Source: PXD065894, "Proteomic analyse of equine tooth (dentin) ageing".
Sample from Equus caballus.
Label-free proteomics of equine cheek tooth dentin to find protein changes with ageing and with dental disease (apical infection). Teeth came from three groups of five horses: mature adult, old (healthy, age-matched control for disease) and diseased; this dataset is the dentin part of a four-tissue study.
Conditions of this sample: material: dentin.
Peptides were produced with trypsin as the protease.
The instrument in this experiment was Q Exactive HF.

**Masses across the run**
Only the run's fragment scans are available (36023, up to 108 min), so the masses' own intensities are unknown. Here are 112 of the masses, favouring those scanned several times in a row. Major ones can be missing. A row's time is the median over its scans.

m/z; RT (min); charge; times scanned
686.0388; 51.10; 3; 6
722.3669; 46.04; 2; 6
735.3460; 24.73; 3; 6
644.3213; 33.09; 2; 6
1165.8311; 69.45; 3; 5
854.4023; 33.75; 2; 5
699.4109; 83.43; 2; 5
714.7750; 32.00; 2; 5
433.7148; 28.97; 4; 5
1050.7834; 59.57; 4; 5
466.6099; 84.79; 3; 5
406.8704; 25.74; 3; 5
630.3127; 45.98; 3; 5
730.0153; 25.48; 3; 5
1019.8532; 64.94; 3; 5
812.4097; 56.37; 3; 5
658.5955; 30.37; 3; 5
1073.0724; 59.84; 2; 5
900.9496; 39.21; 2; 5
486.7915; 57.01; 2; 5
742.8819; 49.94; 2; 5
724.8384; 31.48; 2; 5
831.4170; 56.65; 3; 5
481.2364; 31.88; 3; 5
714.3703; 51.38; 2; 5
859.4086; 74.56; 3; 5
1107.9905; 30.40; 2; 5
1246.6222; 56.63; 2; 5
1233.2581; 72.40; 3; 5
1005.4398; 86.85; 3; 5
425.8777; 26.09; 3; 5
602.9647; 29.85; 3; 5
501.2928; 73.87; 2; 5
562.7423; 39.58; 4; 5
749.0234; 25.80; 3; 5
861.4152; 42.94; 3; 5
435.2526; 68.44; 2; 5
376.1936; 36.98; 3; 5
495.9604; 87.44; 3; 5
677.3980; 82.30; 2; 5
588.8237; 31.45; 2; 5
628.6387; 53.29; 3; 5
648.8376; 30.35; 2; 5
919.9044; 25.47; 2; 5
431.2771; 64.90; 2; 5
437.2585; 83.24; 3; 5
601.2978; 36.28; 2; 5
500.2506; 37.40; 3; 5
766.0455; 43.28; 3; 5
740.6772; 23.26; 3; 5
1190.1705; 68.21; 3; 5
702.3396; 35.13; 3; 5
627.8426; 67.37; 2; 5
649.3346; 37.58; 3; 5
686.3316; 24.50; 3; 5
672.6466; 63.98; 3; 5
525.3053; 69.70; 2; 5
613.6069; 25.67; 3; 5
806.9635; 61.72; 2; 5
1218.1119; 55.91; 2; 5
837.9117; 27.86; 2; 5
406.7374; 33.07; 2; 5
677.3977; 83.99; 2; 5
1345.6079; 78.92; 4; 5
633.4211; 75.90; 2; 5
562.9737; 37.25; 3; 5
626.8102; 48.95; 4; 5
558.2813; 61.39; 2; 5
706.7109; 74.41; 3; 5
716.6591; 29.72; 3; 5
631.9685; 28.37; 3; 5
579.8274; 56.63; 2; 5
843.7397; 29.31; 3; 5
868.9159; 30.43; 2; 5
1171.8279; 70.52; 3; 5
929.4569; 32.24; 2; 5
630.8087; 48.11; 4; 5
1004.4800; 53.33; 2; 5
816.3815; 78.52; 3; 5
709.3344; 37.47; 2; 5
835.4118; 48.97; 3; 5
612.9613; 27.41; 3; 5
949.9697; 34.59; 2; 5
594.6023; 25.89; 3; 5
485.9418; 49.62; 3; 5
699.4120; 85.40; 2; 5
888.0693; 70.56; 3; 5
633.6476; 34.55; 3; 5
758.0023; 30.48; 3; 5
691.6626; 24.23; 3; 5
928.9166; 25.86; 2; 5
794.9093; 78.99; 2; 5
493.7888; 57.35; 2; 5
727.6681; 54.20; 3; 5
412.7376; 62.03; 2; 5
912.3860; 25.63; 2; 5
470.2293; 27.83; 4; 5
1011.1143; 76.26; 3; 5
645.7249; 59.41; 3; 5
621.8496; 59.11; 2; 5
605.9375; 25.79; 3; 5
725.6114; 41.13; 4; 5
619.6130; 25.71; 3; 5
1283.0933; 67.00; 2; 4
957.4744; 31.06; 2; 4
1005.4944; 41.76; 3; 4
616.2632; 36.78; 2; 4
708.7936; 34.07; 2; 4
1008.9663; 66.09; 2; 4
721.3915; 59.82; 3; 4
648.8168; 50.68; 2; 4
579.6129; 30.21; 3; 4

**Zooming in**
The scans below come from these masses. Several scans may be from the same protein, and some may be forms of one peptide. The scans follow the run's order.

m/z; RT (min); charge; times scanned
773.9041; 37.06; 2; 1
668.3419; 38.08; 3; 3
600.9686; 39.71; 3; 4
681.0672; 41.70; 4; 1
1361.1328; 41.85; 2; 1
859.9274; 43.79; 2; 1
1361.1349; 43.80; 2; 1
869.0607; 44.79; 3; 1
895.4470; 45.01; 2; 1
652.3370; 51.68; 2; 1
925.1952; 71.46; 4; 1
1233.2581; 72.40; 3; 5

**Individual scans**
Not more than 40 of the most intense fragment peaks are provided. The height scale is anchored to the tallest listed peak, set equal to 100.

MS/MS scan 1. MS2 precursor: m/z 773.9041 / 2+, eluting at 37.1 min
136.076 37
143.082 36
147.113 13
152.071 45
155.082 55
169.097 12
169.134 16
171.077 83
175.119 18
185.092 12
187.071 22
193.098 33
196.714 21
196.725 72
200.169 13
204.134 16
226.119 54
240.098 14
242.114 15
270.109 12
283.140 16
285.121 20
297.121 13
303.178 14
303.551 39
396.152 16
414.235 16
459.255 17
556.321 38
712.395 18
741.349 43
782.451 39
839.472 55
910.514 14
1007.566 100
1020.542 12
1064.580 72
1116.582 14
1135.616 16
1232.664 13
Fragment ions:
175.119: y1 +R
303.178: y3 +GA
556.321: y6 +GPV
782.451: y8 +P[Oxidation]I
839.472: y9 +G
910.514: y10 +A
1007.566: y11 +P
1064.580: y12 +G
1135.616: y13 +A
1232.664: y14 +P
187.071: b2 +GE
240.098: b3-H2O
297.121: b4-H2O
226.119: AGP internal
242.114: AGP[Oxidation] internal
283.140: GPAG internal
Rank 1: GEAGPAGPAGP[Oxidation]IGPVGAR (0.70)

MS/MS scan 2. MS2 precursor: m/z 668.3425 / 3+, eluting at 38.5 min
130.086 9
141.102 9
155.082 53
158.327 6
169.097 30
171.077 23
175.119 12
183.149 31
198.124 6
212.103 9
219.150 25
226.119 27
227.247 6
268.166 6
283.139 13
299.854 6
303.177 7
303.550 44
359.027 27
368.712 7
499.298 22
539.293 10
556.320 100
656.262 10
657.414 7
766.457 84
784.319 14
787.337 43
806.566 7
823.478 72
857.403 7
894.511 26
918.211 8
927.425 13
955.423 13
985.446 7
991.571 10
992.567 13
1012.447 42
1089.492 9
Fragment ions:
175.119: y1 +R
303.177: y3 +GA
499.298: y5 +PV
556.320: y6 +G
766.457: y8 +PI
823.478: y9 +G
894.511: y10 +A
991.571: y11 +P
787.337: b8
955.423: b10 +PA
1012.447: b11 +G
539.293: y6-NH3
927.425: a10
141.102: PA-CO internal
155.082: GP internal
169.097: PA internal
226.119: AGP internal
268.166: GPI internal
283.139: GPAG internal
Rank 1: [Carbamidomethyl]-SGDRGEAGPAGPAGPIGPVGAR (0.20); else SGDRGE[Carbamidomethyl]AGPAGPAGPIGPVGAR (0.05)

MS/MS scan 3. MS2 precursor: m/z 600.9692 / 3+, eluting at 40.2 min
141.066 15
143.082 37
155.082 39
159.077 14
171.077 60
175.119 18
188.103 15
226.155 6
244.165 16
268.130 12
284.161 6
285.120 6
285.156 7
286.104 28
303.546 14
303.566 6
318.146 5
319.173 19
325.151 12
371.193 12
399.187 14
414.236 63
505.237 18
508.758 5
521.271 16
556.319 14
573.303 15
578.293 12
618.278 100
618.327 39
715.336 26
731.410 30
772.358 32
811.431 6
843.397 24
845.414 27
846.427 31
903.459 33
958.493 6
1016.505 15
Fragment ions:
175.119: y1 +R
319.173: y3 +SG
505.237: y5 +GE
618.278: y6 +P[Oxidation]
715.336: y7 +P
772.358: y8 +G
843.397: y9 +A
155.082: b2 +GP
268.130: b3 +P[Oxidation]
325.151: b4 +G
521.271: b6 +PV
578.293: b7 +G
845.414: b10 +PP[Oxidation]G
958.493: b11 +L
143.082: P[Oxidation]G-CO internal
171.077: P[Oxidation]G internal
284.161: P[Oxidation]GL internal
Rank 1: GPP[Oxidation]GPVGPP[Oxidation]GLAGPP[Oxidation]GESGR (0.65)

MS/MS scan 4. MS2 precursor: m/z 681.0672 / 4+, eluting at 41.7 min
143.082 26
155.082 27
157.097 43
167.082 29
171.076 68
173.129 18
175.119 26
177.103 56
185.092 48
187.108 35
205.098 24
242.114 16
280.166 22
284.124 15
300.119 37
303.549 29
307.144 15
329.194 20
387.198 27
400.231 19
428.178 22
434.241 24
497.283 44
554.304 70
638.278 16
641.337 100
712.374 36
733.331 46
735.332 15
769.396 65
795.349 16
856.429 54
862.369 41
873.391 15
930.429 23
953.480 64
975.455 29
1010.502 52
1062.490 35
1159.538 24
Fragment ions:
175.119: y1 +R
329.194: y3 +GP
400.231: y4 +A
497.283: y5 +P
554.304: y6 +G
641.337: y7 +S
712.374: y8 +A
769.396: y9 +G
856.429: y10 +S
953.480: y11 +P
1010.502: y12 +G
205.098: b2 +GF
930.429: b10
177.103: a2
143.082: GP[Oxidation]-CO internal
155.082: GP internal
157.097: PS-CO internal
167.082: PS-H2O internal
171.076: GP[Oxidation] internal
185.092: PS internal
242.114: GPS internal
284.124: GP[Oxidation]P[Oxidation] internal
300.119: P[Oxidation]GE internal
428.178: P[Oxidation]GEQ internal
Rank 1: GFSGLQGP[Oxidation]P[Oxidation]GPP[Oxidation]GSP[Oxidation]GEQGPSGASGPAGPR (0.30); else GFSGLQGPP[Oxidation]GP[Oxidation]P[Oxidation]GSP[Oxidation]GEQGPSGASGPAGPR (0.05)

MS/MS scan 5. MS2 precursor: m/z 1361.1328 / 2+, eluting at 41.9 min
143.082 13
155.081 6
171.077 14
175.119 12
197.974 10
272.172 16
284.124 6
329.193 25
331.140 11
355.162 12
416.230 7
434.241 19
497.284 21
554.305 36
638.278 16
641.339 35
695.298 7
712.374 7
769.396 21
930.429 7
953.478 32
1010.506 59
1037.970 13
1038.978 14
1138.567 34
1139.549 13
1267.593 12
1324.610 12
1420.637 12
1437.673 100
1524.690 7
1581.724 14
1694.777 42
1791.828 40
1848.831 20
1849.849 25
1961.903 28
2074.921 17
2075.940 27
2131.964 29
Fragment ions:
175.119: y1 +R
272.172: y2 +P
329.193: y3 +G
497.284: y5 +PA
554.305: y6 +G
641.339: y7 +S
712.374: y8 +A
769.396: y9 +G
953.478: y11 +PS
1010.506: y12 +G
1138.567: y13 +Q
1267.593: y14 +E
1324.610: y15 +G
1437.673: y16 +P[Oxidation]
1524.690: y17 +S
1581.724: y18 +G
1694.777: y19 +P[Oxidation]
1791.828: y20 +P
1848.831: y21 +G
1961.903: y22 +P[Oxidation]
2074.921: y23 +P[Oxidation]
1037.970: y23++
2131.964: y24 +G
930.429: b10
1420.637: y16-NH3
331.140: b4-H2O
143.082: GP[Oxidation]-CO internal
155.081: GP internal
171.077: GP[Oxidation] internal
284.124: GP[Oxidation]P[Oxidation] internal
355.162: PP[Oxidation]GS internal
1849.849: y21 iso1
2075.940: y23 iso1
Rank 1: GFSGLQGP[Oxidation]P[Oxidation]GPP[Oxidation]GSP[Oxidation]GEQGPSGASGPAGPR (0.75)

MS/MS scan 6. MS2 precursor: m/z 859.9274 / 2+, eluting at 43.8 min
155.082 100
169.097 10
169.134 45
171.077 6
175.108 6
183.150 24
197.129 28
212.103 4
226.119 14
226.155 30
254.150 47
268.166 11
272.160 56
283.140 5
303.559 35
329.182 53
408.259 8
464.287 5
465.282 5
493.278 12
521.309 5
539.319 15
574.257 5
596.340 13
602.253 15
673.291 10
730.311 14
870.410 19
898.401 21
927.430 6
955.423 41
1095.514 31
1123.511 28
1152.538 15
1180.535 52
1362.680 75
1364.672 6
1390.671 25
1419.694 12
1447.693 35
Fragment ions:
175.108: y2 +VG
272.160: y3 +P
329.182: y4 +G
539.319: y6 +PI
596.340: y7 +G
602.253: b6
673.291: b7 +A
730.311: b8 +G
898.401: b10 +PA
955.423: b11 +G
1123.511: b13 +PA
1180.535: b14 +G
1390.671: b16 +PI
1447.693: b17 +G
254.150: y3-H2O
574.257: a6
870.410: a10
927.430: a11
1095.514: a13
1152.538: a14
1362.680: a16
1419.694: a17
155.082: GP internal
169.097: PA internal
169.134: PV-CO internal
197.129: PV internal
226.119: AGP internal
268.166: GPI internal
283.140: GPAG internal
464.287: PIGPV internal
493.278: PAGPIG internal
Rank 1: SGDRGEAGPAGPAGPIGPVG (0.99)

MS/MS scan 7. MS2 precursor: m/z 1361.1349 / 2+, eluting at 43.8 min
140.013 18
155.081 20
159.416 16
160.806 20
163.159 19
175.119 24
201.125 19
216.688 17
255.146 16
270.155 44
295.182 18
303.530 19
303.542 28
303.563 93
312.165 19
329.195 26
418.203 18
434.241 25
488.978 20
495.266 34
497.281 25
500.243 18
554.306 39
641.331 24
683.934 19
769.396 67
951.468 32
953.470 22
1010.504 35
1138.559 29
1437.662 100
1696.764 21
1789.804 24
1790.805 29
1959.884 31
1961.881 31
Fragment ions:
175.119: y1 +R
329.195: y3 +GP
497.281: y5 +PA
554.306: y6 +G
641.331: y7 +S
769.396: y9 +GA
953.470: y11 +PS
1010.504: y12 +G
1138.559: y13 +Q
1437.662: y16 +P[Oxidation]GE
1961.881: y22
255.146: y2-NH3
312.165: y3-NH3
155.081: GP internal
Rank 1: GFSGLQGP[Oxidation]P[Oxidation]GPP[Oxidation]GSP[Oxidation]GEQGPSGASGPAGPR (0.25); else GFSGLQGPP[Oxidation]GP[Oxidation]P[Oxidation]GSP[Oxidation]GEQGPSGASGPAGPR (0.10)

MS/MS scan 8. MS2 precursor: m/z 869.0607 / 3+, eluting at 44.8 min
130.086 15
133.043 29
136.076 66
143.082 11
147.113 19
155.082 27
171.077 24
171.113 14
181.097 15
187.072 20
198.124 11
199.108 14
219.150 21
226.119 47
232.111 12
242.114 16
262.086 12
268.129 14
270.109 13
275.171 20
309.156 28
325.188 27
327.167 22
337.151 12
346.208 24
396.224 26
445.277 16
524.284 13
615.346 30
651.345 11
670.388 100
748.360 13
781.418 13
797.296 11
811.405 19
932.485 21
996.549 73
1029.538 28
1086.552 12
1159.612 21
Fragment ions:
147.113: y1 +K
275.171: y2 +Q
346.208: y3 +A
445.277: y4 +V
670.388: y6 +PQ
996.549: y9 +PTQ
1159.612: y10 +Y
797.296: b6
130.086: y1-NH3
781.418: y7-NH3
219.150: a2
171.113: VA internal
181.097: PT-H2O internal
187.072: GE internal
198.124: QP-CO internal
199.108: PT internal
226.119: QP internal
262.086: NM[Oxidation] internal
309.156: PTQ-H2O internal
325.188: PQV internal
327.167: PTQ internal
396.224: PQVA internal
524.284: PQVAQ internal
651.345: PTQPQV internal
133.043: immonium C(cam)
136.076: immonium Y
Rank 1: VFC[Carbamidomethyl]NM[Oxidation]ETGETC[Carbamidomethyl]VYPTQPQVAQK via the M+2 peak (0.90)

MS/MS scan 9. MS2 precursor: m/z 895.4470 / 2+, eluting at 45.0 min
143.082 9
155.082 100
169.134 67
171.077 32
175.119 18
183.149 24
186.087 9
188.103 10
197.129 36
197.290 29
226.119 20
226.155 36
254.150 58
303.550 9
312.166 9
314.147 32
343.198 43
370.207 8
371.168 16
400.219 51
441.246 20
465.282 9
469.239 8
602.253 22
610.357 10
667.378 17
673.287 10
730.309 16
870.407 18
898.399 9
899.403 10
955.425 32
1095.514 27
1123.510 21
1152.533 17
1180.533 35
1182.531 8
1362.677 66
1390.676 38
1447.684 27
Against scan 6, this peptide measures about 71.04 Da heavier. The peaks in common include scan 6's b7, b8, b10, b11, b13, b14, b16 and b17. Shifted by that mass: that scan's y3 to 343.198 (y4 here), y4 to 400.219 (y5 here), y6 to 610.357 (y7 here), y7 to 667.378 (y8 here).
Fragment ions:
343.198: y4
400.219: y5 +G
610.357: y7 +PI
667.378: y8 +G
602.253: b6
673.287: b7 +A
730.309: b8 +G
898.399: b10 +PA
955.425: b11 +G
1123.510: b13 +PA
1180.533: b14 +G
1390.676: b16 +PI
1447.684: b17 +G
870.407: a10
1095.514: a13
1152.533: a14
1362.677: a16
226.119: AGP internal
254.150: GPV internal
899.403: b10 iso1
Rank 1: SGDRGEAGPAGPAGPIGPVGA (0.90)

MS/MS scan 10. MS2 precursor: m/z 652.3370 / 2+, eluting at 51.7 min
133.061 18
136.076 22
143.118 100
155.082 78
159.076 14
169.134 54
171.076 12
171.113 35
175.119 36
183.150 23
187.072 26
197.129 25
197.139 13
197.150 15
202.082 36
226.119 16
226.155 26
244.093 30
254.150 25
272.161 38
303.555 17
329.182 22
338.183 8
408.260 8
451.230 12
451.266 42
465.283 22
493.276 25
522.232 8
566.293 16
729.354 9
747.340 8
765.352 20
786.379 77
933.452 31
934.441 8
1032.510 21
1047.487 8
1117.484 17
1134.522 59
Relative to scan 6, the neutral mass is about 415.18 Da lighter. The peaks in common include scan 6's y3 and y4. Moved by the same mass: scan 6's b6 to 187.072 (b2 here), b14 to 765.352 (b10 here), b17 to 1032.510 (b13 here).
Fragment ions:
272.161: y3 +PVG
329.182: y4 +G
187.072: b2 +GE
765.352: b10
1032.510: b13 +PIG
254.150: y3-H2O
522.232: b7-H2O
747.340: b10-H2O
159.076: a2
Rank 1: GEAGPAGPAGPIGPVG (0.90)

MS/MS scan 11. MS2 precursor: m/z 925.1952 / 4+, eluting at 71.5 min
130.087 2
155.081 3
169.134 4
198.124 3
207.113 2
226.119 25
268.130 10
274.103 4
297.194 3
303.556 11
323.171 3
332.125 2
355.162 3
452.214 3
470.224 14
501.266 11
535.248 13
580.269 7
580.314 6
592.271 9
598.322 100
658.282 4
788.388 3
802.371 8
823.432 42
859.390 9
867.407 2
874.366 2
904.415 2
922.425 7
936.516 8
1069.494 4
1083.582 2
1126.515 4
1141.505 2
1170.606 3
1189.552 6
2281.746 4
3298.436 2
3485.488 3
Fragment ions:
501.266: y4
598.322: y5 +P
823.432: y7 +PQ
936.516: y8 +L
1083.582: y9 +F
1170.606: y10 +S
274.103: b3 +TGD
922.425: b11
1189.552: b14 +P[Oxidation]PG
130.087: y1-NH3
580.314: y5-H2O
580.269: b7-H2O
904.415: b11-H2O
155.081: GP internal
198.124: PQ-CO internal
226.119: PQ internal
268.130: GPP[Oxidation] internal
323.171: PQP internal
355.162: PQE internal
452.214: PPQE internal
535.248: PP[Oxidation]GP[Oxidation]PG internal
Rank 1: TGDAGPVGPP[Oxidation]GP[Oxidation]PGP[Oxidation]P[Oxidation]GPPGPPSGGFDFSFLPQPPQEK (0.30)

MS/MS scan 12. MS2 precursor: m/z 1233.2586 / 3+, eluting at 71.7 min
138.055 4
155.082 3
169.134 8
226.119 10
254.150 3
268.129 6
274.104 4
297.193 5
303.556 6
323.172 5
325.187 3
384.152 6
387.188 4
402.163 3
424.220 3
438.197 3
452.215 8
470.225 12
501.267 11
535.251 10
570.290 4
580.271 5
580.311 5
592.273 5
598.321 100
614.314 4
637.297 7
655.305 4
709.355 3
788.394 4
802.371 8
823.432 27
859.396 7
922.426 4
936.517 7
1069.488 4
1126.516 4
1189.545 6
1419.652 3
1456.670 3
Fragment ions:
501.267: y4
598.321: y5 +P
823.432: y7 +PQ
936.517: y8 +L
274.104: b3 +TGD
402.163: b5 +AG
655.305: b8 +PVG
922.426: b11 +PP[Oxidation]G
1189.545: b14 +PP[Oxidation]G
1456.670: b17 +P[Oxidation]PG
387.188: y3-NH3
580.311: y5-H2O
709.355: y6-NH3
384.152: b5-H2O
580.271: b7-H2O
637.297: b8-H2O
155.082: GP internal
226.119: PQ internal
254.150: GPV internal
268.129: GPP[Oxidation] internal
323.172: PQP internal
325.187: AGPV internal
438.197: P[Oxidation]GPP[Oxidation]G internal
452.215: PPQE internal
535.251: PP[Oxidation]GPP[Oxidation]G internal
Rank 1: TGDAGPVGPP[Oxidation]GPP[Oxidation]GP[Oxidation]PGP[Oxidation]PGPPSGGFDFSFLPQPPQEK (0.10); else TGDAGPVGP[Oxidation]PGPP[Oxidation]GPP[Oxidation]GP[Oxidation]PGPPSGGFDFSFLPQPPQEK (0.10); else TGDAGPVGP[Oxidation]PGPP[Oxidation]GP[Oxidation]PGPP[Oxidation]GPPSGGFDFSFLPQPPQEK (0.10)

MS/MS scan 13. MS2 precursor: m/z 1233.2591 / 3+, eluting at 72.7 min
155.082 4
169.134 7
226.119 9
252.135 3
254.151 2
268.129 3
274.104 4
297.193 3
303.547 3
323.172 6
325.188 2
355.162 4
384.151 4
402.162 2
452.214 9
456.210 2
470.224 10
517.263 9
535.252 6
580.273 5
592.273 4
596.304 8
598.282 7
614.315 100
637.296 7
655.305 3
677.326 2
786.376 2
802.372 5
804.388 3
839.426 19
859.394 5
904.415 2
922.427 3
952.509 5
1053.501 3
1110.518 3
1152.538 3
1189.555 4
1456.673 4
Fragment ions:
517.263: y4
614.315: y5 +P
839.426: y7 +PQ
952.509: y8 +L
274.104: b3 +TGD
402.162: b5 +AG
598.282: b7 +PV
655.305: b8 +G
922.427: b11 +PP[Oxidation]G
1189.555: b14 +PP[Oxidation]G
1456.673: b17 +PP[Oxidation]G
596.304: y5-H2O
384.151: b5-H2O
580.273: b7-H2O
637.296: b8-H2O
904.415: b11-H2O
155.082: GP internal
226.119: PQ internal
252.135: GPP internal
254.151: GPV internal
268.129: GPP[Oxidation] internal
323.172: PQP internal
325.188: AGPV internal
535.252: PP[Oxidation]GPP[Oxidation]G internal
Rank 1: TGDAGPVGPP[Oxidation]GPP[Oxidation]GPP[Oxidation]GPPGPPSGGFDFSFLPQPP[Oxidation]QEK (0.25)

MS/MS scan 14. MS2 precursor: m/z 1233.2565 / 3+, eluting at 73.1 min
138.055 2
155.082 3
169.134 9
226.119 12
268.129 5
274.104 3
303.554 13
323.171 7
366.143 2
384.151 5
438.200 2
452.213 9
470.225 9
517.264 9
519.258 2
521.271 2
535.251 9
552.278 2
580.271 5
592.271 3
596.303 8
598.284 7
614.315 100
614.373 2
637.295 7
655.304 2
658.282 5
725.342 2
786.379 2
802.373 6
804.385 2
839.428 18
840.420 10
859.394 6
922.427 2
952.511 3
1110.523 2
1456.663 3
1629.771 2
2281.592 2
Fragment ions:
517.264: y4
614.315: y5 +P
839.428: y7 +PQ
952.511: y8 +L
274.104: b3 +TGD
598.284: b7
655.304: b8 +G
922.427: b11 +PP[Oxidation]G
1456.663: b17
596.303: y5-H2O
725.342: y6-NH3
384.151: b5-H2O
580.271: b7-H2O
637.295: b8-H2O
155.082: GP internal
226.119: PQ internal
268.129: GPP[Oxidation] internal
323.171: PQP internal
519.258: P[Oxidation]GPPGP internal
521.271: PVGPP[Oxidation]G internal
535.251: P[Oxidation]P[Oxidation]GPPG internal
Rank 1: TGDAGPVGPP[Oxidation]GP[Oxidation]P[Oxidation]GPPGPPGPPSGGFDFSFLPQPP[Oxidation]QEK (0.15); else TGDAGPVGP[Oxidation]PGPP[Oxidation]GPP[Oxidation]GPPGPPSGGFDFSFLPQPP[Oxidation]QEK (0.15)

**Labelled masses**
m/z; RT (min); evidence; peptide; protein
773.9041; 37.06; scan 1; GEAGPAGPAGP[Oxidation]IGPVGAR (uncertain); COL1A1, if the peptide is right
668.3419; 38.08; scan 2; [Carbamidomethyl]-SGDRGEAGPAGPAGPIGPVGAR (only a guess); COL1A1, if the peptide is right
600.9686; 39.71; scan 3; GPP[Oxidation]GPVGPP[Oxidation]GLAGPP[Oxidation]GESGR (uncertain); COL1A1, if the peptide is right
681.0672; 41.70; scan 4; GFSGLQGP[Oxidation]P[Oxidation]GPP[Oxidation]GSP[Oxidation]GEQGPSGASGPAGPR (only a guess); COL1A1, if the peptide is right
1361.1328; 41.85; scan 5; GFSGLQGP[Oxidation]P[Oxidation]GPP[Oxidation]GSP[Oxidation]GEQGPSGASGPAGPR (uncertain); COL1A1, if the peptide is right
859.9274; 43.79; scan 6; SGDRGEAGPAGPAGPIGPVG; COL1A1
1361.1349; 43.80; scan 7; GFSGLQGP[Oxidation]P[Oxidation]GPP[Oxidation]GSP[Oxidation]GEQGPSGASGPAGPR (only a guess); COL1A1, if the peptide is right
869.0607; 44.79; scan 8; VFC[Carbamidomethyl]NM[Oxidation]ETGETC[Carbamidomethyl]VYPTQPQVAQK via the M+2 peak; COL1A1
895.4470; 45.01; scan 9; SGDRGEAGPAGPAGPIGPVGA; COL1A1
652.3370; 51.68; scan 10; GEAGPAGPAGPIGPVG; COL1A1
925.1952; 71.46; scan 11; TGDAGPVGPP[Oxidation]GP[Oxidation]PGP[Oxidation]P[Oxidation]GPPGPPSGGFDFSFLPQPPQEK (only a guess); COL1A1, if the peptide is right
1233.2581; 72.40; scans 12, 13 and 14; TGDAGPVGPP[Oxidation]GPP[Oxidation]GPP[Oxidation]GPPGPPSGGFDFSFLPQPP[Oxidation]QEK (only a guess); COL1A1, if the peptide is right

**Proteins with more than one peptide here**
- Scans 6, 8, 9 and 10: 4 peptides of Collagen type I alpha 1 chain (COL1A1, A0A9L0RB71). These scans cover residues 1054-1074 and 1280-1301 of its 1455 residues. Scans 1, 2, 3, 4, 5, 7, 11, 12, 13 and 14 may belong here too.